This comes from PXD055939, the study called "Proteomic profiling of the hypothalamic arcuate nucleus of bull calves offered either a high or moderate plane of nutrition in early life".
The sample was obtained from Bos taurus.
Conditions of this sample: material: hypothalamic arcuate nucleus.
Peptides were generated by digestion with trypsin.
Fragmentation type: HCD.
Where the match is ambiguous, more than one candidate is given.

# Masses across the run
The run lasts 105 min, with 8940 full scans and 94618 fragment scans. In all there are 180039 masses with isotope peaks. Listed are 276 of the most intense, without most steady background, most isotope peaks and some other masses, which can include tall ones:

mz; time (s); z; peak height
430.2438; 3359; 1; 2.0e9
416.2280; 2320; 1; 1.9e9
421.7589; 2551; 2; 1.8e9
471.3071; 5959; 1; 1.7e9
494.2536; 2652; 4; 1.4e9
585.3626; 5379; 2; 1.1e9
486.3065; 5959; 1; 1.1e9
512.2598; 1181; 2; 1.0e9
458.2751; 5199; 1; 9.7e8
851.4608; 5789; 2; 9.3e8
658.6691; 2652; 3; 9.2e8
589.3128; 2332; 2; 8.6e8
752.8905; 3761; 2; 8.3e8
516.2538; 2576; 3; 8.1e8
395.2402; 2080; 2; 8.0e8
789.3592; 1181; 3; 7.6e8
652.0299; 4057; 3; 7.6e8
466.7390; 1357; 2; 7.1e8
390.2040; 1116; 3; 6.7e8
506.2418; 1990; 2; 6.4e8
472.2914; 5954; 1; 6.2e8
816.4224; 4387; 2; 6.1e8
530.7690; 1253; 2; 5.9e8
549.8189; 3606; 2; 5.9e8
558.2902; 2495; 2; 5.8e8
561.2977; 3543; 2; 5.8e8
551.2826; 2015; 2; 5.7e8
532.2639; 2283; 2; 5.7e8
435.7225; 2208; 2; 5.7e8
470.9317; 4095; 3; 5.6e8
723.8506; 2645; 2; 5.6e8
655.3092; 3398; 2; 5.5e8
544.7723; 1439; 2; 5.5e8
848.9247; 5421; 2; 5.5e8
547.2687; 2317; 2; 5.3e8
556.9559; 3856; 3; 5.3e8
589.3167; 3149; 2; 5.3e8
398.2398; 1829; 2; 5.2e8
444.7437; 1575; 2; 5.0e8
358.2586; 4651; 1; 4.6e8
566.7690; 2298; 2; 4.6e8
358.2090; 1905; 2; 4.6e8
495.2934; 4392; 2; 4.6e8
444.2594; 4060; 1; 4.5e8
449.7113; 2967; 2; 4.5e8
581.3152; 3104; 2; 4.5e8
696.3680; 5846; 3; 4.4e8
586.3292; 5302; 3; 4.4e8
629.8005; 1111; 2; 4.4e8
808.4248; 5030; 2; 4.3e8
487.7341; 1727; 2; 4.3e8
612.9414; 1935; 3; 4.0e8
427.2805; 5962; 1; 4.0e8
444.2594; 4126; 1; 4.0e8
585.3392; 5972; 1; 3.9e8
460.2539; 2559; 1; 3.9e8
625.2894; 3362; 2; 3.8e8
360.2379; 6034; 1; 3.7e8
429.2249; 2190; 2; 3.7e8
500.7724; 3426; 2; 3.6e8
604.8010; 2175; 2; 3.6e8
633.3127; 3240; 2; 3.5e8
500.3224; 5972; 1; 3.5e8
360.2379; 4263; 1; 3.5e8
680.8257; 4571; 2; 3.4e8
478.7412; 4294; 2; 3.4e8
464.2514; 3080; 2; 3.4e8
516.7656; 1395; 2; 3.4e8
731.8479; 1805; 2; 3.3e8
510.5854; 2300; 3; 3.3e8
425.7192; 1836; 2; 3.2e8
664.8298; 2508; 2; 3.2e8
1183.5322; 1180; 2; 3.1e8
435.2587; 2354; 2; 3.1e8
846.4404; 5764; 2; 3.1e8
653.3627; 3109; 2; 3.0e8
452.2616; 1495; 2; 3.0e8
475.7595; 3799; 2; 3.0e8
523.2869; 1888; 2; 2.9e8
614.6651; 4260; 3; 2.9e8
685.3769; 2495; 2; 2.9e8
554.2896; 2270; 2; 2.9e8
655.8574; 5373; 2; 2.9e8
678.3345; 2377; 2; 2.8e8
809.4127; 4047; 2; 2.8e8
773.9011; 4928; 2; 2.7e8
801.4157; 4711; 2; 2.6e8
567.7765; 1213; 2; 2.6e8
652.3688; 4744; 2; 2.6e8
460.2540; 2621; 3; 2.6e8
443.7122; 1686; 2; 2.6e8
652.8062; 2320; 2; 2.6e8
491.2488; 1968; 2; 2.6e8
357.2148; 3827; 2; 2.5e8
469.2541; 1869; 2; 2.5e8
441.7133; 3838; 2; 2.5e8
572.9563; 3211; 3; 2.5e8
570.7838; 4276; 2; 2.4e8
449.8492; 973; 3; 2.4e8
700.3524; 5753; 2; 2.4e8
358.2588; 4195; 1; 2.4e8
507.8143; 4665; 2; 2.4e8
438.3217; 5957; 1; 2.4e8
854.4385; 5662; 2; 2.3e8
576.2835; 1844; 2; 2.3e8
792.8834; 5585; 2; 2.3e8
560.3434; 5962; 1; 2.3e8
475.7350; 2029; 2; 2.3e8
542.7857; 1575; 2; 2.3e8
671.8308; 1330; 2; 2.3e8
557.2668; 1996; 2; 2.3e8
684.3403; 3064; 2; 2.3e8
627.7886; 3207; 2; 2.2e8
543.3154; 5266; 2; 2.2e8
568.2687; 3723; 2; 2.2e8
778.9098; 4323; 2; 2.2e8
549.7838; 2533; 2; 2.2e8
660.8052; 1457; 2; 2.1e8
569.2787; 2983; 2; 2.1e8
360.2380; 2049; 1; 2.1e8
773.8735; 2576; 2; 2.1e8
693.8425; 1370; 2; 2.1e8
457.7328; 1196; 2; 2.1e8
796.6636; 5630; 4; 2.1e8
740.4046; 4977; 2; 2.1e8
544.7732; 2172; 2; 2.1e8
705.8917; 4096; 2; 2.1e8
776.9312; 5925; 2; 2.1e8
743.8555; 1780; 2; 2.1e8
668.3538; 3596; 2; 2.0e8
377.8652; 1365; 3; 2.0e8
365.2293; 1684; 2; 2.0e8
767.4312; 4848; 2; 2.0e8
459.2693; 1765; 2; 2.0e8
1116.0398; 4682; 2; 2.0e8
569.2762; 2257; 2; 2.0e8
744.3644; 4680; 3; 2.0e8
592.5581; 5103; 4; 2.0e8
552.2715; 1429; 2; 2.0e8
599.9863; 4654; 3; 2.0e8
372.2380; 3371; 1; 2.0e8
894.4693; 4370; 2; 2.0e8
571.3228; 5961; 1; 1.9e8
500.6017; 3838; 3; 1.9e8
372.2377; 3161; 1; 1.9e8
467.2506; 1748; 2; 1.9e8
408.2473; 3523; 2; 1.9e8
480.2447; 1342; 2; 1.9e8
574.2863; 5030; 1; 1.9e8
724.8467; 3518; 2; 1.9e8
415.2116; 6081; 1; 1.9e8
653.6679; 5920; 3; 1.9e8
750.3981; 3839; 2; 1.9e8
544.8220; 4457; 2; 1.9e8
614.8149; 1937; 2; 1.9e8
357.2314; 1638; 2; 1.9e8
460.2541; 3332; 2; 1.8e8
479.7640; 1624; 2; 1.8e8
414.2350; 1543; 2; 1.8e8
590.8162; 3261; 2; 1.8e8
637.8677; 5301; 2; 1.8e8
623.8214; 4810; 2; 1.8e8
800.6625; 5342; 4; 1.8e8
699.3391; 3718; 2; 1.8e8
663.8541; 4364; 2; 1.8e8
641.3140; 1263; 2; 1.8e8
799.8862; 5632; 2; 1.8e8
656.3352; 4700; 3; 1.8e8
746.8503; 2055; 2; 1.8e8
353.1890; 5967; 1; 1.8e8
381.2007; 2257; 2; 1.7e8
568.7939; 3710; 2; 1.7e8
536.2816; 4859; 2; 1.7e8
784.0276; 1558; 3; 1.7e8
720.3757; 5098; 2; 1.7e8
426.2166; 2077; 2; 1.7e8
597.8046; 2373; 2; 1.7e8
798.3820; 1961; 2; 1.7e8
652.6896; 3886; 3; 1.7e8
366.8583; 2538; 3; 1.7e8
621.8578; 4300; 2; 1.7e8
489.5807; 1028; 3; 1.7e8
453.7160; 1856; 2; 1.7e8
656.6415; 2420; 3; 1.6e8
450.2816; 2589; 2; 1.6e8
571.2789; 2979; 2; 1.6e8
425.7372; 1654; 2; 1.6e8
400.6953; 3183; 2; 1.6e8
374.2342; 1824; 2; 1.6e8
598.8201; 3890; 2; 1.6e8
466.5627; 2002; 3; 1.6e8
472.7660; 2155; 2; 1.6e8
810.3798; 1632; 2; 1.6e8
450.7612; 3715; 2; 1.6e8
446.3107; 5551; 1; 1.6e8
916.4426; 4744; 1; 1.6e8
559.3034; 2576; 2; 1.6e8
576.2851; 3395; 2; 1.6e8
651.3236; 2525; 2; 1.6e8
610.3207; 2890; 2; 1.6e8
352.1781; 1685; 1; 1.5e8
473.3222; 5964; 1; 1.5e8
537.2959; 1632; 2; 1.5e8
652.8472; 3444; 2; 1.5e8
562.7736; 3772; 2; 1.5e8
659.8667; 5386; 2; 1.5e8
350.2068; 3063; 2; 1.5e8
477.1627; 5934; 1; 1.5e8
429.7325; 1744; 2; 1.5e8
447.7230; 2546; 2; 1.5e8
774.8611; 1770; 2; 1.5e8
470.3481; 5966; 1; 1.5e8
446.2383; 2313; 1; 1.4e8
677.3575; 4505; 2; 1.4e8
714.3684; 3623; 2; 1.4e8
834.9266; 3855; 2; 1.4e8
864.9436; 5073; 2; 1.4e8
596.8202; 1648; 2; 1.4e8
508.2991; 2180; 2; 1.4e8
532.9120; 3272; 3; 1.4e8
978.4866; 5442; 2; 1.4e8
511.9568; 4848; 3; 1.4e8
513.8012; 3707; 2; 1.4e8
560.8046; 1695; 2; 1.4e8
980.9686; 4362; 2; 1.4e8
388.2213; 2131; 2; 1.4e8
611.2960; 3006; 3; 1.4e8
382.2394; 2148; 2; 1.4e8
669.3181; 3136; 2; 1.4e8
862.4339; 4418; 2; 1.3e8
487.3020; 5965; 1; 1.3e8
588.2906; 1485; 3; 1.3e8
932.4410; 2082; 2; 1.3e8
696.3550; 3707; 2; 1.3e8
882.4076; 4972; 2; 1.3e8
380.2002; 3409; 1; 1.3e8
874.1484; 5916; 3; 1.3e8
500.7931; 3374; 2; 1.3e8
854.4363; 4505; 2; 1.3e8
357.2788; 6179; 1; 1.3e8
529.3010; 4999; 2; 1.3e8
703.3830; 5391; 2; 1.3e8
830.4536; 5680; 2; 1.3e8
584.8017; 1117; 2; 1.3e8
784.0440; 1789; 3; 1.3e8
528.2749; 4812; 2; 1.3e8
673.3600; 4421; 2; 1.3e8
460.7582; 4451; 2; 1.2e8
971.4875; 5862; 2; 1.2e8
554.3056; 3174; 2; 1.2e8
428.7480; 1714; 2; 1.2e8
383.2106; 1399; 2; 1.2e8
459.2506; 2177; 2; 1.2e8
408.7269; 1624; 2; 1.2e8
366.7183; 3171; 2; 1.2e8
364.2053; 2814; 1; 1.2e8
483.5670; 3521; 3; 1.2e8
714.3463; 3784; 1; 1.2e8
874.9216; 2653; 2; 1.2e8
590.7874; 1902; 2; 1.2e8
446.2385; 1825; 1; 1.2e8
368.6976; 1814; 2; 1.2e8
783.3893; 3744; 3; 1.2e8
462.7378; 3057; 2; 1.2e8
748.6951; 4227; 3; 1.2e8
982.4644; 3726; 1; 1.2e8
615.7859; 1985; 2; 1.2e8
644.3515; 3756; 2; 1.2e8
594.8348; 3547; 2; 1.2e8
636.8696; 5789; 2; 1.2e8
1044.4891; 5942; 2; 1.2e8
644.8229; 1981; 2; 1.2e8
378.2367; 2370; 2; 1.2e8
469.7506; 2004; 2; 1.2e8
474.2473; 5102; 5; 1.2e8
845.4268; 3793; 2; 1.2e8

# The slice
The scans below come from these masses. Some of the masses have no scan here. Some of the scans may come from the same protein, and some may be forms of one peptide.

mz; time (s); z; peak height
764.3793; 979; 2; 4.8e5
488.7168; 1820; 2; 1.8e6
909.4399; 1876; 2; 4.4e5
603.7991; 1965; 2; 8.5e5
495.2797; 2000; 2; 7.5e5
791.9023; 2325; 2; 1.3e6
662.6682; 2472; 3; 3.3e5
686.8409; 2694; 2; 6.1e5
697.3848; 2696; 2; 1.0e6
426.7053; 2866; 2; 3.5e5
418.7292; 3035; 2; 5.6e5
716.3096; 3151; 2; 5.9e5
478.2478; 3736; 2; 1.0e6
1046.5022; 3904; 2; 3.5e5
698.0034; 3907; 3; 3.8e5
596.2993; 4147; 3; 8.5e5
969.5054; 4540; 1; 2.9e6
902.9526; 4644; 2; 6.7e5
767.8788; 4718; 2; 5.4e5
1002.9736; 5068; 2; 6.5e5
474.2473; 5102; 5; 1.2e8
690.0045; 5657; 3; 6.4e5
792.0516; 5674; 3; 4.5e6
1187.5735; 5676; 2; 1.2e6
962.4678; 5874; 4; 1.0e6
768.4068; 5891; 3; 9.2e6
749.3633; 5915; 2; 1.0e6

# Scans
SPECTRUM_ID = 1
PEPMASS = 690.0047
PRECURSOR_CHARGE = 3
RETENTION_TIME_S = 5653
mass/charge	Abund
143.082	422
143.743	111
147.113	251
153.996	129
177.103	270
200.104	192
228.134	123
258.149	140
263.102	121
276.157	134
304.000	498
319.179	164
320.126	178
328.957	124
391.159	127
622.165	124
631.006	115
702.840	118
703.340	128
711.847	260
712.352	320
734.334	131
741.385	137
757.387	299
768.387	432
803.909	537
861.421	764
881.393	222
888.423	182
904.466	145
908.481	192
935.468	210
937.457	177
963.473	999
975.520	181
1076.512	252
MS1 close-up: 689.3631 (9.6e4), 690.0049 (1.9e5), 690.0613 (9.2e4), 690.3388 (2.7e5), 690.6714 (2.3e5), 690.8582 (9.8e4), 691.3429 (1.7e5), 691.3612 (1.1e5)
Interpreted peaks:
147.11,y1
276.16,y2
711.85,y11^2
768.39,y12^2
803.91,y13^2
861.42,y14^2
963.47,y16^2
143.08,b2
200.10,b3
258.15,y2-H2O
702.84,y11-H2O^2
703.34,y11-NH3^2
888.42,b16-NH3^2
263.10,internal FD
320.13,internal GFD
712.35,y11^2 M+1
Best match: AAGFDAIEQDLTQRFEEK
Estimated probability: 99%
Could also be: none close

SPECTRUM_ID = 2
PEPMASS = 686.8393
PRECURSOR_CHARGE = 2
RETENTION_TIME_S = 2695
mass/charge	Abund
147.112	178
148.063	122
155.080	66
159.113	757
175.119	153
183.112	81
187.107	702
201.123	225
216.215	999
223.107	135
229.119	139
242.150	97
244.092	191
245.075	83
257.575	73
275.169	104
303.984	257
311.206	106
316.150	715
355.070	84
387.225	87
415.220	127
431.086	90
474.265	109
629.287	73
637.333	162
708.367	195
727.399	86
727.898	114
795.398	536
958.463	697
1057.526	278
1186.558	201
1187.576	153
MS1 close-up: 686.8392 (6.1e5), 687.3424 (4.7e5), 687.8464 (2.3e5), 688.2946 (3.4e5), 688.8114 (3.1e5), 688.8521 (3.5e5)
Interpreted peaks:
147.11,y1
474.27,y4
637.33,y5
708.37,y6
795.40,y7
958.46,y8
1057.53,y9
187.11,b2
316.15,b3
415.22,b4
159.11,a2
387.23,a4
201.12,internal VE-CO
229.12,internal VE
Best match: SVEVYSAYNNVK
Estimated probability: 99%
Could also be: none close

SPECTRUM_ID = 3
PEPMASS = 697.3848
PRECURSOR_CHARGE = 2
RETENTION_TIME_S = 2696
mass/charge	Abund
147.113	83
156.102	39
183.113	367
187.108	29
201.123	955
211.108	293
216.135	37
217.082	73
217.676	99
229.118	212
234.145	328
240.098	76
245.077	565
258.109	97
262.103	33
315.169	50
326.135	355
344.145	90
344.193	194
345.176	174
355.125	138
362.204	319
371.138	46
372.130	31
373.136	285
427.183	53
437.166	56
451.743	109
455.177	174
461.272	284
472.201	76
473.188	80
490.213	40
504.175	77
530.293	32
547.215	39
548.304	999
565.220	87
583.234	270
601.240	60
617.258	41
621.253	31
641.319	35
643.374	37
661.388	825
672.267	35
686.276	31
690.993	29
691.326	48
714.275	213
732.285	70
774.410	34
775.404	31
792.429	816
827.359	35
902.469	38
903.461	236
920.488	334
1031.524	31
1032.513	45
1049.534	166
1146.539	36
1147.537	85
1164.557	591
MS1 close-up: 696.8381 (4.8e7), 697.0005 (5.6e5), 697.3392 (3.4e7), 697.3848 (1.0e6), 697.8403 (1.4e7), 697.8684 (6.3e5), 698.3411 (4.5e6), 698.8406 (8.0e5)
Interpreted peaks: nothing assigned
Best match: unidentified
Several fragments fit a peptide of similar m/z: EVDEQMLSVQSK/2 at m/z 696.84, with y1 147.11, b2 229.12, y2 234.15, b3 344.15, y3 362.20, y4 461.27, b4 473.19, y5 548.30, y6 661.39, b6 732.29, y7 792.43, y8 920.49, y9 1049.53, y10 1164.56

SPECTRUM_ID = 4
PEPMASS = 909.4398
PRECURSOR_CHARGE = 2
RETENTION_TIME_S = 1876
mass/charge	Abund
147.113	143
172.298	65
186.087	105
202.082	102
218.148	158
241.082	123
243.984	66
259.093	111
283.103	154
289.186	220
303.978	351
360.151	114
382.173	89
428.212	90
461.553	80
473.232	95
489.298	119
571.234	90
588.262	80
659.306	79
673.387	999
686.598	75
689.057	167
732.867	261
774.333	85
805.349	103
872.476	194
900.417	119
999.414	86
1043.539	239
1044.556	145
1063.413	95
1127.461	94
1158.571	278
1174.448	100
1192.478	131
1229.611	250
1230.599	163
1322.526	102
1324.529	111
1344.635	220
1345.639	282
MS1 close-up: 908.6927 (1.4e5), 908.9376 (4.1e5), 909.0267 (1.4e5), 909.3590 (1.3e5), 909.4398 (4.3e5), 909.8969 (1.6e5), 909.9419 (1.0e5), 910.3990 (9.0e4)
Interpreted peaks:
147.11,y1
218.15,y2
289.19,y3
489.30,y5
673.39,y7
872.48,y9
1043.54,y11
1158.57,y12
1229.61,y13
1344.64,y14
473.23,b5
588.26,b6
659.31,b7
774.33,b8
571.23,b6-NH3
999.41,b11-NH3
1127.46,b12-NH3
900.42,precursor-NH3^2
186.09,internal NA
202.08,internal SN
360.15,internal SSNA
1345.64,y14 M+1
Best match: LSSNADAN(deam)GNAQPSSLAAK at M+1
Estimated probability: 90%
Could also be: none close

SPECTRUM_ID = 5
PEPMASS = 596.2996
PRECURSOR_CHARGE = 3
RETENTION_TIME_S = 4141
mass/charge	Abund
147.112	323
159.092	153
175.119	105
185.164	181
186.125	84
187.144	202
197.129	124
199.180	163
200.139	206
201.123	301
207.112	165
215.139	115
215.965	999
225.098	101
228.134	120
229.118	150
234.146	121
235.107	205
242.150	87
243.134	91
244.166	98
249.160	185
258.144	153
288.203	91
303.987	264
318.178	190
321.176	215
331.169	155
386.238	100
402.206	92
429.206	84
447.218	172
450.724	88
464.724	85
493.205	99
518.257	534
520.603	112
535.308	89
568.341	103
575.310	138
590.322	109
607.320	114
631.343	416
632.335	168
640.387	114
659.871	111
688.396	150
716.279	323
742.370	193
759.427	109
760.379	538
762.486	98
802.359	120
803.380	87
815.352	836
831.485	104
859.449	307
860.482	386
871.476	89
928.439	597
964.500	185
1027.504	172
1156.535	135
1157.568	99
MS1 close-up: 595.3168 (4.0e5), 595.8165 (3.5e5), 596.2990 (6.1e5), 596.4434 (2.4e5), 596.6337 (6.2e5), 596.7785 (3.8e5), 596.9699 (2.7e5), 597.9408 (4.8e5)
Interpreted peaks:
147.11,y1
318.18,y3
447.22,y4
518.26,y5
631.34,y6
760.38,y7
859.45,y8
716.28,b6
815.35,b7
928.44,b8
464.72,b8^2
1027.50,b9
1156.54,b10
186.13,y2-H2O
429.21,y4-H2O
742.37,y7-H2O
Best match: EERGDEVLVELAENGK
Estimated probability: 99%
Could also be: none close

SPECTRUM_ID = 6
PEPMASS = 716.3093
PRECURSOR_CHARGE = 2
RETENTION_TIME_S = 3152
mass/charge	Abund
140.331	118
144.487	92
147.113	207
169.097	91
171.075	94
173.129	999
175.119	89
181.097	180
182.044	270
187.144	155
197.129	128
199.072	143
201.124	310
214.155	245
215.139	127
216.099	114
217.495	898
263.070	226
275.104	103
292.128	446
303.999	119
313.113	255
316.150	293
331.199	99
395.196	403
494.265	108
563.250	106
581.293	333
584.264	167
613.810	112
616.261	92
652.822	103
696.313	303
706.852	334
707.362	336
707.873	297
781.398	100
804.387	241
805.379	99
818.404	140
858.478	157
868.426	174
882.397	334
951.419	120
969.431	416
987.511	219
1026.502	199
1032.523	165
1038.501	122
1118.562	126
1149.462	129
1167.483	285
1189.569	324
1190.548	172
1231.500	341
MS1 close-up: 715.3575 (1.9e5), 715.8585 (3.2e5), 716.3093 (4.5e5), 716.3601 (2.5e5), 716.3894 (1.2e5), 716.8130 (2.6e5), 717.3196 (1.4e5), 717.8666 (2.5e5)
Interpreted peaks:
147.11,y1
395.20,y3
494.27,y4
581.29,y5
696.31,y6
882.40,y7
969.43,y8
1231.50,y10
616.26,y10^2
201.12,b2
316.15,b3
331.20,y3-CH4SO
818.40,y7-CH4SO
951.42,y8-H2O
173.13,a2
Best match: SIDM(ox)SWDSVTM(ox)K
Estimated probability: 99%
Could also be: none close

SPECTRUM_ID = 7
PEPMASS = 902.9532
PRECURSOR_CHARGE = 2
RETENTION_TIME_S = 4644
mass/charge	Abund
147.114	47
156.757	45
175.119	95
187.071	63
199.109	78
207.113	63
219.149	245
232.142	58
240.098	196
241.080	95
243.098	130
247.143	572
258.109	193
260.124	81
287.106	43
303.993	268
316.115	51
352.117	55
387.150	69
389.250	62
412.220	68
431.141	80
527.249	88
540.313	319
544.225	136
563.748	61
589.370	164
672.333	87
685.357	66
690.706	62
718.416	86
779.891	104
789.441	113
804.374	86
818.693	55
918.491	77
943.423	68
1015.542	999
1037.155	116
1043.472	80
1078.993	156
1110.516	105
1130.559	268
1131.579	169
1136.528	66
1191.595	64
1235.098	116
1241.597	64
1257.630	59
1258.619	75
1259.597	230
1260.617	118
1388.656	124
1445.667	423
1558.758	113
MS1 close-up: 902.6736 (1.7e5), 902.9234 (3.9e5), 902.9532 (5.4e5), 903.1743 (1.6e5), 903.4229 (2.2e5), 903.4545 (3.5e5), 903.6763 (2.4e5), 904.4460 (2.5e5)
Interpreted peaks:
175.12,y1
389.25,y3
589.37,y5
718.42,y6
789.44,y7
918.49,y8
1015.54,y9
1130.56,y10
1259.60,y11
1388.66,y12
1445.67,y13
1558.76,y14
779.89,y14^2
247.14,b2
1241.60,y11-H2O
219.15,a2
187.07,internal GE
316.12,internal GEE
431.14,internal GEED
Best match: VFIGEEDPEAESLTLR
Estimated probability: 99%
Could also be: none close

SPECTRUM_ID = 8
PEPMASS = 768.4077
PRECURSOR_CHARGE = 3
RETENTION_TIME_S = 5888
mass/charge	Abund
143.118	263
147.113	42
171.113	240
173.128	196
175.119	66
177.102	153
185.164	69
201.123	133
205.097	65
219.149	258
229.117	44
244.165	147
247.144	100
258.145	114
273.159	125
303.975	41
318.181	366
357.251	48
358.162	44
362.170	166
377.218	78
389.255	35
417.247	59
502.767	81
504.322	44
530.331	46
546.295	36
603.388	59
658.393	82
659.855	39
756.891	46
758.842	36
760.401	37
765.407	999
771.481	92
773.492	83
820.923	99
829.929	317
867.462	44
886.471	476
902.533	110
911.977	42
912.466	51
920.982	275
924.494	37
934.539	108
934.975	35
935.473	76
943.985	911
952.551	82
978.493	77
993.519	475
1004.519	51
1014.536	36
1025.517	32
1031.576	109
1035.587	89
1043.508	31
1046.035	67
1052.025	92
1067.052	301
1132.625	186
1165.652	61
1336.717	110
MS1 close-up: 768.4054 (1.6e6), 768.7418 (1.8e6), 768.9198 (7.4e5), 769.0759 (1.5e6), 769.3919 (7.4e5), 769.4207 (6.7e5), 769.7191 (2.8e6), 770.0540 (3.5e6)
Interpreted peaks:
175.12,y1
1004.52,y8
502.77,y8^2
765.41,y13^2
829.93,y14^2
886.47,y15^2
943.99,y16^2
993.52,y17^2
1067.05,y18^2
171.11,b2
318.18,b3
417.25,b4
756.89,y13-NH3^2
820.92,y14-H2O^2
935.47,y16-NH3^2
143.12,a2
389.26,a4
219.15,internal VF-CO
229.12,internal DL
247.14,internal VF
358.16,internal DLE
362.17,internal FVD
Best match: AVFVDLEPTVIDEIRNGPYR
Estimated probability: 90%
Could also be: none close
Another precursor seems to contribute: SLGFTEEGIVFLPK/2 at m/z 768.92, with y1 147.11, b2 201.12, y2 244.17, b3 258.15, y3 357.25, y4 504.32, y5 603.39, y7 773.49, y8 902.53, y9 1031.58, y10 1132.63, y12 1336.72

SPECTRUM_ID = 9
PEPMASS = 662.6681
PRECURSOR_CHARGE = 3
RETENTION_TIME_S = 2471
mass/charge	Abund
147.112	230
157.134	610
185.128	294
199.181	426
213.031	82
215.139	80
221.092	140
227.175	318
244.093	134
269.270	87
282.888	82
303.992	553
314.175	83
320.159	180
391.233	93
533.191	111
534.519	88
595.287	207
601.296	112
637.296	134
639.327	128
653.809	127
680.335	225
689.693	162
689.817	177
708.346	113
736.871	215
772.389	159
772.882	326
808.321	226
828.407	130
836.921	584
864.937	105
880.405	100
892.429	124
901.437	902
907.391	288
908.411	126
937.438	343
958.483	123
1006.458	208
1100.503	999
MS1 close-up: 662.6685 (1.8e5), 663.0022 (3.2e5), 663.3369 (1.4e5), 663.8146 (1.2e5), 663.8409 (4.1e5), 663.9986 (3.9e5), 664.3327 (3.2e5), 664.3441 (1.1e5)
Interpreted peaks:
147.11,y1
680.34,y11^2
736.87,y12^2
772.39,y13^2
836.92,y14^2
901.44,y15^2
601.30,y15^3
185.13,b2
314.18,b3
828.41,y14-NH3^2
892.43,y15-H2O^2
157.13,a2
Best match: ALEEALEAREEAERQNK
Estimated probability: 90%
Could also be: none close
Another precursor seems to contribute: YGVVVC(cam)EADTGR/2 at m/z 663.31, with b2 221.09, b3 320.16, y7 808.32, y8 907.39, y9 1006.46

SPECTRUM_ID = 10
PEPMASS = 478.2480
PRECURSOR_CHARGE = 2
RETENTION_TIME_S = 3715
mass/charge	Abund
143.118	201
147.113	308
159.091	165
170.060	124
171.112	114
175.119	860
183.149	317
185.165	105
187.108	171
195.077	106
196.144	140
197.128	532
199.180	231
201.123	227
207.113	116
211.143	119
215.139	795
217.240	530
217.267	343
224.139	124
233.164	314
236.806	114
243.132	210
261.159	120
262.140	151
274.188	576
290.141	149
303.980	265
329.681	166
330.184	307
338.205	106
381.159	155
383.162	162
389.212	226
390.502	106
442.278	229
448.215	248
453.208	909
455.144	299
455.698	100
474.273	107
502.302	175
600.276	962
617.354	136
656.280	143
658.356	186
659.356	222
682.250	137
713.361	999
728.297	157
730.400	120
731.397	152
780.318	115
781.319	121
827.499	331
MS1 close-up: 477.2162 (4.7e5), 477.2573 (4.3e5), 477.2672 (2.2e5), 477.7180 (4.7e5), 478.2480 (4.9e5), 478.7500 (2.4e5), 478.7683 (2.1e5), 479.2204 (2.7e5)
Interpreted peaks:
175.12,y1
290.14,y2
453.21,y3
600.28,y4
713.36,y5
243.13,b2
338.21,b3-H2O
215.14,a2
Best match: EILFYDR
Estimated probability: 80%
Could also be: none close

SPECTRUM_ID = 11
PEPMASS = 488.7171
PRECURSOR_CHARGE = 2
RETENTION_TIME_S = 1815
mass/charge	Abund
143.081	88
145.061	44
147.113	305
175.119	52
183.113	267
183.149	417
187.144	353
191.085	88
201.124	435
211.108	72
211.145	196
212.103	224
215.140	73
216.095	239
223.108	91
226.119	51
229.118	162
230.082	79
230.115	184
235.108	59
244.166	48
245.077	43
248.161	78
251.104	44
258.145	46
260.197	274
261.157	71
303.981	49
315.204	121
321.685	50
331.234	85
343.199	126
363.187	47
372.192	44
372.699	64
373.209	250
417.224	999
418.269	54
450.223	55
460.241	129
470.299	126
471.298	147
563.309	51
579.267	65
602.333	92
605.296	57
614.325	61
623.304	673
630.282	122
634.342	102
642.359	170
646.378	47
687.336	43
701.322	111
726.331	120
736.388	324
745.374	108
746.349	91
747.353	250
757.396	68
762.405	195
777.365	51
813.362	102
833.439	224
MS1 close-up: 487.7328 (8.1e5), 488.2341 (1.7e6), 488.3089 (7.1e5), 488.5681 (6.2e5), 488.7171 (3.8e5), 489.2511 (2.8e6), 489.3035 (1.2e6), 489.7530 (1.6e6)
Interpreted peaks:
147.11,y1
248.16,y2
363.19,y3
579.27,y5
726.33,y6
813.36,y7
251.10,b2
223.11,a2
Best match: YSFSEDTK
Estimated probability: 90%
Could also be: none close

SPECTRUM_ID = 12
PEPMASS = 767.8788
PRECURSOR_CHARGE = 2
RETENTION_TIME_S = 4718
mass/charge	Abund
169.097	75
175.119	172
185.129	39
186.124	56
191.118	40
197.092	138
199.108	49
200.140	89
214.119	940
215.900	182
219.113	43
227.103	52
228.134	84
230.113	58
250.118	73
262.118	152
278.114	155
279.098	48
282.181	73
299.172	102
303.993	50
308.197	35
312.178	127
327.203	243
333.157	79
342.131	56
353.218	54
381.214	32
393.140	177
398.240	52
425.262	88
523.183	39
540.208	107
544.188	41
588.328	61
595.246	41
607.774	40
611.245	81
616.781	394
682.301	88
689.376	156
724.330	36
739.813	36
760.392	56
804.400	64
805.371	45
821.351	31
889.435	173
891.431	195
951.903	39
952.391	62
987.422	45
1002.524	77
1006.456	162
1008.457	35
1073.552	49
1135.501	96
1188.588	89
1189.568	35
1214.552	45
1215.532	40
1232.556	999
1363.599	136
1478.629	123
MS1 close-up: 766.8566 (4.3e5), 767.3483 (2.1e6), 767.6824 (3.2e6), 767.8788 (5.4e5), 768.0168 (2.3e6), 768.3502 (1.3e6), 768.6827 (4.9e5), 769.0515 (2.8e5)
Interpreted peaks:
175.12,y1
760.39,y6
889.44,y7
1002.52,y8
1073.55,y9
1188.59,y10
1232.56,b12
1214.55,b12-H2O
1215.53,b12-NH3
Best match: AAGFDAIEQDLTQR
Estimated probability: 99%
Could also be: none close

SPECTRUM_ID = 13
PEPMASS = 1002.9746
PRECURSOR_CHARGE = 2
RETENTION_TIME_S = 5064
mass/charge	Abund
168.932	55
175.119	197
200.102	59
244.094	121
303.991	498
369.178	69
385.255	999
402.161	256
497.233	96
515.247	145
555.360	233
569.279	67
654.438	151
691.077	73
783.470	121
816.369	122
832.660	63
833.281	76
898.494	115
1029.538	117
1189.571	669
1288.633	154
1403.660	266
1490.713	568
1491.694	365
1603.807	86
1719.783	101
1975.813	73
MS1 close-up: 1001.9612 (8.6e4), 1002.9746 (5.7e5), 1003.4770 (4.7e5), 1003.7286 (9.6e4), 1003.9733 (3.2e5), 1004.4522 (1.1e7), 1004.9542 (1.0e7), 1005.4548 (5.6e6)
Interpreted peaks:
175.12,y1
385.26,y3
555.36,y5
654.44,y6
783.47,y7
898.49,y8
1029.54,y9
1189.57,y10
1288.63,y11
1403.66,y12
1490.71,y13
402.16,b4
515.25,b5
816.37,b8
497.23,b5-H2O
200.10,internal AQ
244.09,internal QD
Best match: SAQDLSDVC(cam)MDEVGIPLR
Estimated probability: 99%
Could also be: none close

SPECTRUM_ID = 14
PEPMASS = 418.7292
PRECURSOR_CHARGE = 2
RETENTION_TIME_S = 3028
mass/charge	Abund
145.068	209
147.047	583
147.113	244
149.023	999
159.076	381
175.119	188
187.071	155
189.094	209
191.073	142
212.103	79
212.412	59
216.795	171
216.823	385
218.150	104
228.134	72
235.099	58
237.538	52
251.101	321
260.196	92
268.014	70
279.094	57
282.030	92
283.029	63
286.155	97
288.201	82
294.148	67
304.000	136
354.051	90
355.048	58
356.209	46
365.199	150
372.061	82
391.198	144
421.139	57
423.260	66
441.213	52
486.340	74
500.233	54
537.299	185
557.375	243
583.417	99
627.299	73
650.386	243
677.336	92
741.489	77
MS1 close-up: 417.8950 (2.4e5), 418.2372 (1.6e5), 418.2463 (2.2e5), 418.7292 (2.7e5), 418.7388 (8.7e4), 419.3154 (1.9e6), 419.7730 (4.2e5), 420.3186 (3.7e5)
Interpreted peaks:
147.11,y1
260.20,y2
423.26,y3
537.30,y4
650.39,y5
187.07,b2
159.08,a2
Best match: DALNYLK
Estimated probability: 98%
Could also be: none close

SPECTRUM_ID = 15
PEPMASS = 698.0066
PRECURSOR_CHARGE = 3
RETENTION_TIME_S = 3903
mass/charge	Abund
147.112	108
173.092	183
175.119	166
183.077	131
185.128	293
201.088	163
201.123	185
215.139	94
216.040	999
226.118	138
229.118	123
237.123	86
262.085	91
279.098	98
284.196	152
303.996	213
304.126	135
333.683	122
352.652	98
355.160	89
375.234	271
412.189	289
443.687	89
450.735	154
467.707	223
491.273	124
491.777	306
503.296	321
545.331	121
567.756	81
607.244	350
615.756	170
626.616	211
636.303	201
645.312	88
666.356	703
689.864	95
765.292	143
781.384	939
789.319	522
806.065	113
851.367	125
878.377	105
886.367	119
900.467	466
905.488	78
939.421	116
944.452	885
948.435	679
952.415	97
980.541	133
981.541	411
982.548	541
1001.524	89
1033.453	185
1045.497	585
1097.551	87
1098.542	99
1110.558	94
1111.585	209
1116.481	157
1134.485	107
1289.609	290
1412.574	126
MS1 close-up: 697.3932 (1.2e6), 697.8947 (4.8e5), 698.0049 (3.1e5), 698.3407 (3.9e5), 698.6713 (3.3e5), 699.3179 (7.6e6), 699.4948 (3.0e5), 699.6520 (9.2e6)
Interpreted peaks:
147.11,y1
545.33,y5
900.47,y8
450.74,y8^2
1001.52,y9
262.09,b2
765.29,b7
878.38,b8
1289.61,b12
1097.55,y10-H2O
1098.54,y10-NH3
Best match: TC(cam)EM(ox)GGLLVNTPEEPTLSK
Estimated probability: 90%
Could also be: none close

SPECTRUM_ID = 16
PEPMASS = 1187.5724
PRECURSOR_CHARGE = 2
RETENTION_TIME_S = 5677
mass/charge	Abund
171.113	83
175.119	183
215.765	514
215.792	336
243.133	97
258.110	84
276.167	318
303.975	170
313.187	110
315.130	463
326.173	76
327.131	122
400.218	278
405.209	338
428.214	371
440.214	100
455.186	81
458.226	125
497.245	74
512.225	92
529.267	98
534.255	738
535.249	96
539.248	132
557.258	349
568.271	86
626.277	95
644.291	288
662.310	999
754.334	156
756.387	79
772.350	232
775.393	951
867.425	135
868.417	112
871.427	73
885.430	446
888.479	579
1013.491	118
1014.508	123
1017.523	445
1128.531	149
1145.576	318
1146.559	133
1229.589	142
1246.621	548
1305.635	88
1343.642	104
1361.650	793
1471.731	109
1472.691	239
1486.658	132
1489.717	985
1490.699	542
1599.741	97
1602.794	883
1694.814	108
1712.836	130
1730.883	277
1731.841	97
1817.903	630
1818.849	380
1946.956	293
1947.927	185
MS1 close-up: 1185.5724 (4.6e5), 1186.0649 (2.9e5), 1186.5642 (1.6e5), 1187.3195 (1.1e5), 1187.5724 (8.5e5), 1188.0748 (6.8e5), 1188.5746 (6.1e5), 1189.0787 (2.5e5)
Interpreted peaks:
175.12,y1
276.17,y2
405.21,y3
534.26,y4
662.31,y5
775.39,y6
888.48,y7
1017.52,y8
1145.58,y9
1246.62,y10
1361.65,y11
1489.72,y12
1602.79,y13
1730.88,y14
1817.90,y15
1946.96,y16
258.11,b3
315.13,b4
428.21,b5
557.26,b6
644.29,b7
772.35,b8
885.43,b9
1013.49,b10
1128.53,b11
1486.66,b14
1599.74,b15
1712.84,b16
1343.64,y11-H2O
1472.69,y12-NH3
539.25,b6-H2O
626.28,b7-H2O
754.33,b8-H2O
867.43,b9-H2O
868.42,b9-NH3
1694.81,b16-H2O
400.22,a5
171.11,internal GL
243.13,internal LE
313.19,internal AAGL
458.23,internal LESQ
Best match: DAAGLESQLQDTQELLQEETR
Estimated probability: 99%
Could also be: none close

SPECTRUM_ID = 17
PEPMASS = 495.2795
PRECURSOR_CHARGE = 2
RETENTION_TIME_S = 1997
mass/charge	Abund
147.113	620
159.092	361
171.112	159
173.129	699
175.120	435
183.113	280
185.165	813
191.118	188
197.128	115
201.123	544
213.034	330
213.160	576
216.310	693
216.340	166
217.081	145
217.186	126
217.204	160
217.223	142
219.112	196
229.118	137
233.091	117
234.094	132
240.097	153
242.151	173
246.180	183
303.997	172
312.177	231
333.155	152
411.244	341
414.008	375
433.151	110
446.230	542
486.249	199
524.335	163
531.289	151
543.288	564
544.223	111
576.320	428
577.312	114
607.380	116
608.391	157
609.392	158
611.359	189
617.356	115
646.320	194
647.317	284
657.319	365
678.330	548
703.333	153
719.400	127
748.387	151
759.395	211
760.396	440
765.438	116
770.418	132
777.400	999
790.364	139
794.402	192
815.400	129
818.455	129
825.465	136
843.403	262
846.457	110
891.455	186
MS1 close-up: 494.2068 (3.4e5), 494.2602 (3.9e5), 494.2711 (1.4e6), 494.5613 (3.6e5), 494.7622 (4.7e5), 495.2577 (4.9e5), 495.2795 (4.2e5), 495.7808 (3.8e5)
Interpreted peaks:
147.11,y1
246.18,y2
678.33,y6
777.40,y7
213.16,b2
185.17,a2
Best match: VLVTESDVK
Estimated probability: 95%
Could also be: none close

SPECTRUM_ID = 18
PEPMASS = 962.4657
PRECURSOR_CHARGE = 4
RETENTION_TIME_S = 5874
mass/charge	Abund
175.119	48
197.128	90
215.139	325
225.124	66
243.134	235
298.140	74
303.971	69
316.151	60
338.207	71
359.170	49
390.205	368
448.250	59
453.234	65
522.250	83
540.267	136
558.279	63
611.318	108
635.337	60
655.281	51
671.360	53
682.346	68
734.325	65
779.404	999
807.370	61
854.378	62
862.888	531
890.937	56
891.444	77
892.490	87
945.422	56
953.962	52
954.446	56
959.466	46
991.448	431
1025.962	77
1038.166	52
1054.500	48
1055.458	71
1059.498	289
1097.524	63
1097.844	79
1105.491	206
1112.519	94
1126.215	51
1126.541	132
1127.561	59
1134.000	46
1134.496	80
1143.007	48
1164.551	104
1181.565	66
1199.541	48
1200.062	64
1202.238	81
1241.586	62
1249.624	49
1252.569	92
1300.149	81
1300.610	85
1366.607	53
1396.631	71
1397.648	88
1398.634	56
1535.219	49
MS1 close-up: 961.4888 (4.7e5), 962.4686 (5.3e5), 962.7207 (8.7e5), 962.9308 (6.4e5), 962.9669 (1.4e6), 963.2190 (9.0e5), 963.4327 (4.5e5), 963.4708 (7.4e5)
Interpreted peaks:
175.12,y1
448.25,y4
611.32,y5
682.35,y6
779.40,y7
390.21,y7^2
892.49,y8
1126.54,y10
1241.59,y11
890.94,y16^2
959.47,y17^2
1249.62,y22^2
1300.15,y23^2
1059.50,y28^3
1126.22,y30^3
1164.55,y31^3
1202.24,y32^3
243.13,b2
558.28,b5
671.36,b6
225.12,b2-H2O
338.21,b3-H2O
453.23,b4-H2O
540.27,b5-H2O
215.14,a2
298.14,internal LDS-H2O
316.15,internal LDS
891.44,y16^2 M+1
Best match: ELLDSLPMDAYTHGC(cam)ILHPELTVDSM(ox)IPAYATTR
Estimated probability: 99%
Could also be: none close

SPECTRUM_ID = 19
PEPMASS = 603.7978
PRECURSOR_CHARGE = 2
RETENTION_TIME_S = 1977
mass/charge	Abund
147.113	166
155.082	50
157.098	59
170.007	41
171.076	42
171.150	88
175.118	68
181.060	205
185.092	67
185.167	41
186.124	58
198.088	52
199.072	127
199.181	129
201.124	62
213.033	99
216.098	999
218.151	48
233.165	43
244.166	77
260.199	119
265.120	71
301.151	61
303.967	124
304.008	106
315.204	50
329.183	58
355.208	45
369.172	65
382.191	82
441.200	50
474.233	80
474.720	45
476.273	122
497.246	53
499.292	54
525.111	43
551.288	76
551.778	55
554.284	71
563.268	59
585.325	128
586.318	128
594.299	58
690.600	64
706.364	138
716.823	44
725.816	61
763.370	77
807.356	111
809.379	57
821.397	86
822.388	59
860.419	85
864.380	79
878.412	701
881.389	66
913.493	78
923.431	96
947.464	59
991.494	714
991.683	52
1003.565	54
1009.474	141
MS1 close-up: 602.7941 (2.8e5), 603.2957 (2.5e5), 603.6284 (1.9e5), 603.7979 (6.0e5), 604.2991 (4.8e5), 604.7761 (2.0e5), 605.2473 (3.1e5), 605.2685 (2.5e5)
Interpreted peaks:
147.11,y1
260.20,y2
476.27,y4
706.36,y6
821.40,y7
878.41,y8
991.49,y9
216.10,b2
329.18,b3
198.09,b2-H2O
199.07,b2-NH3
Best match: SQIGN(deam)TESELK
Estimated probability: 99%
Could also be: none close

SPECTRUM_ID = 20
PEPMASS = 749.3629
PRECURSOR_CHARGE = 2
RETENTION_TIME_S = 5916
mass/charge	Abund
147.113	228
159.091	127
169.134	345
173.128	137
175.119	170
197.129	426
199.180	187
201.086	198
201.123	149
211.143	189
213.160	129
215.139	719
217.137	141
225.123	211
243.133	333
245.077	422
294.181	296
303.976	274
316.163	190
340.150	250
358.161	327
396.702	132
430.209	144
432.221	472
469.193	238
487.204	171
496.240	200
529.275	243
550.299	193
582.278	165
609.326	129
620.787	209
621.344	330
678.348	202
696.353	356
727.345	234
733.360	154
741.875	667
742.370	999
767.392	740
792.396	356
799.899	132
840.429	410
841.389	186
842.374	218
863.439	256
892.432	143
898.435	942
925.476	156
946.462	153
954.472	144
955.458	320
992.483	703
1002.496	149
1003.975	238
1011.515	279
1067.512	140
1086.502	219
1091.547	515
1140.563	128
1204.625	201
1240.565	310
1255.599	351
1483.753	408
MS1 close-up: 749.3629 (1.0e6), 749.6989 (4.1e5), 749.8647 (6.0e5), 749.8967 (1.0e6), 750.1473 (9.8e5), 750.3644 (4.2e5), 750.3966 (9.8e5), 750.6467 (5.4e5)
Interpreted peaks:
147.11,y1
294.18,y2
496.24,y4
609.33,y5
696.35,y6
767.39,y7
898.44,y8
1011.52,y9
1140.56,y10
1255.60,y11
243.13,b2
358.16,b3
487.20,b4
678.35,y6-H2O
225.12,b2-H2O
340.15,b3-H2O
469.19,b4-H2O
582.28,b5-H2O
215.14,a2
Best match: ELDELMASLSDFK
Estimated probability: 99%
Could also be: none close
Another precursor seems to contribute: HIADLAGNAEVILPVPAFNVINGGSHAGNK/4 at m/z 749.65, with b5 550.30, y8 727.35, b8 792.40, y9 841.39, b9 863.44, y10 954.47, b10 992.48, b11 1091.55, b12 1204.63

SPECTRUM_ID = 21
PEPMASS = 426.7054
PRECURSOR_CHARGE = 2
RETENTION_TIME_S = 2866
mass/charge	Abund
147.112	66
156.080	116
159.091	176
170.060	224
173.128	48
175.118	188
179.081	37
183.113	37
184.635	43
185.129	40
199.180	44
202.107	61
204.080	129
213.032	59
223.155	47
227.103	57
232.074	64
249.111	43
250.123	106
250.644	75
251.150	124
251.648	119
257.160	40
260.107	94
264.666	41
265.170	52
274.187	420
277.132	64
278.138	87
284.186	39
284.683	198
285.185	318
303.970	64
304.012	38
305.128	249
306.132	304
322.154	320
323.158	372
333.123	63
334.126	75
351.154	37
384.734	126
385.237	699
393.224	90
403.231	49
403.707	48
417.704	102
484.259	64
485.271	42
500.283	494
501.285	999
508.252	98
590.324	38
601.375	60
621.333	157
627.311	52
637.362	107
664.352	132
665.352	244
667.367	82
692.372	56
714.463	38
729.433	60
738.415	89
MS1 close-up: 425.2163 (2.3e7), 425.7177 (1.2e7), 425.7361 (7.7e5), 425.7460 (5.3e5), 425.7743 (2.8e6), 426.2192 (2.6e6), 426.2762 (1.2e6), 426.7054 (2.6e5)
Interpreted peaks:
175.12,y1
393.22,y3
508.25,y4
621.33,y5
692.37,y6
232.07,b2
204.08,a2
417.70,precursor-H2O^2
Best match: C(cam)ALDAFR
Estimated probability: 90%
Could also be: none close

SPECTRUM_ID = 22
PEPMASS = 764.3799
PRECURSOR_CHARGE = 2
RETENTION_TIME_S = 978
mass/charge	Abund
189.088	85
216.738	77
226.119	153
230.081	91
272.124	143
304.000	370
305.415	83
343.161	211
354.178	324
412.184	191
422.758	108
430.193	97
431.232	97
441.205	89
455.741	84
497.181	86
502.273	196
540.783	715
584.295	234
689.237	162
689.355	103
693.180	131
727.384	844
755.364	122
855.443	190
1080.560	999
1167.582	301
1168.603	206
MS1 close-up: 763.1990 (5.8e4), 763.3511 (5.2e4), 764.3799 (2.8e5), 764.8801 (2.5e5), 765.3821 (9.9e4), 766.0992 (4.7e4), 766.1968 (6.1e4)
Interpreted peaks:
431.23,y3
502.27,y4
727.38,y6
855.44,y7
1080.56,y9
540.78,y9^2
1167.58,y10
584.30,y10^2
189.09,b2
272.12,b3-H2O
343.16,b4-H2O
430.19,b5-H2O
755.36,precursor-H2O^2
226.12,internal PQ
354.18,internal PQQ
441.21,internal SPQQ
Best match: STTASPQQPQAQQR
Estimated probability: 99%
Could also be: none close

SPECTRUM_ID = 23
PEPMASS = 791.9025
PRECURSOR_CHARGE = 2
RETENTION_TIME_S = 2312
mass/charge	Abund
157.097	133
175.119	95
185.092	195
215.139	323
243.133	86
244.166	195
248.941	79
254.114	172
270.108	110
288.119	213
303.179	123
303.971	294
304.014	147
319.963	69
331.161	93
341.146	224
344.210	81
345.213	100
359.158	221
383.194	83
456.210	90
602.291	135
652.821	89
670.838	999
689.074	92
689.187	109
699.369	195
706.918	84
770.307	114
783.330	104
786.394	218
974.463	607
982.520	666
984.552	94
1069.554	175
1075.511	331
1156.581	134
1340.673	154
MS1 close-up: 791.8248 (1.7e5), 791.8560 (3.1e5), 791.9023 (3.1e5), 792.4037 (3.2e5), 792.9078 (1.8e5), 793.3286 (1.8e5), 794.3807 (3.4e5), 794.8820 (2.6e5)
Interpreted peaks:
244.17,y2
345.21,y3
699.37,y6
786.39,y7
982.52,y9
1069.55,y10
1156.58,y11
1340.67,y13
670.84,y13^2
243.13,b2
215.14,a2
157.10,internal PS-CO
185.09,internal PS
341.15,internal QET-H2O
359.16,internal QET
456.21,internal PQET
Best match: EIPSSSPVSPQETPK
Estimated probability: 99%
Could also be: none close

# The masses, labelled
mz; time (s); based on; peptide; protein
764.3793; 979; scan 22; STTASPQQPQAQQR; a variant or close relative of SORBS1
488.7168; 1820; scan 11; YSFSEDTK; SORBS1
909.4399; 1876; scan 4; LSSNADAN(deam)GNAQPSSLAAK at M+1; SORBS1
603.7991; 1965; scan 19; SQIGN(deam)TESELK; GDAP1
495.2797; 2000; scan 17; VLVTESDVK; WRNIP1
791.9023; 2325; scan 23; EIPSSSPVSPQETPK; SORBS1
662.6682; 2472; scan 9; ALEEALEAREEAERQNK; MYH10
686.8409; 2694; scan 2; SVEVYSAYNNVK; WRNIP1
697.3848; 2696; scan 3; no label; -
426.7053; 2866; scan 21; C(cam)ALDAFR; RIGI
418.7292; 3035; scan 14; DALNYLK; RIGI
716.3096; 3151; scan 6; SIDM(ox)SWDSVTM(ox)K; PUF60
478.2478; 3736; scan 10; EILFYDR (uncertain); NSUN2, if the peptide is right
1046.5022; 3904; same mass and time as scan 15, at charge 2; TC(cam)EM(ox)GGLLVNTPEEPTLSK; EPHX2
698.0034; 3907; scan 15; TC(cam)EM(ox)GGLLVNTPEEPTLSK; EPHX2
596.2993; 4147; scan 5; EERGDEVLVELAENGK; MYH10
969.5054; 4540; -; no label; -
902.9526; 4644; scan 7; VFIGEEDPEAESLTLR; FERMT3
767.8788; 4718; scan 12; AAGFDAIEQDLTQR; RIGI
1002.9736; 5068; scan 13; SAQDLSDVC(cam)MDEVGIPLR; SORBS1
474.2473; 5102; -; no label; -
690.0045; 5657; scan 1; AAGFDAIEQDLTQRFEEK; RIGI
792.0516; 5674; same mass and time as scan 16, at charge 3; DAAGLESQLQDTQELLQEETR; MYH10
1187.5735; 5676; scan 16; DAAGLESQLQDTQELLQEETR; MYH10
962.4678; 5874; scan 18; ELLDSLPMDAYTHGC(cam)ILHPELTVDSM(ox)IPAYATTR; GDAP1
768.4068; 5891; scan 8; AVFVDLEPTVIDEIRNGPYR; TUBA4A
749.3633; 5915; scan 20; ELDELMASLSDFK; PXN

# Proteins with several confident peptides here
- Scans 1, 12, 14 and 21: 4 peptides of RNA helicase (RIGI, A0ABI0NX25). These scans cover residues 640-646, 654-671 and 758-764 of its 1017 residues.
- Scans 2 and 17: 2 peptides of ATPase WRNIP1 (WRNIP1, A6QR70). These scans cover residues 447-455 and 563-574 of its 638 residues.
- Scans 4, 11, 13, 22 and 23: 5 peptides of Sorbin and SH3 domain containing 1 (SORBS1, A0A3Q1LRD5) or of its close relatives.
- Scans 5, 9 and 16: 3 peptides of Myosin-10 (MYH10, Q27991). These scans cover residues 52-67, 1309-1329 and 1491-1507 of its 1976 residues.
- Scans 18 and 19: 2 peptides of Ganglioside-induced differentiation-associated protein 1 (GDAP1, A6QQZ0). These scans cover residues 126-159 and 162-172 of its 358 residues.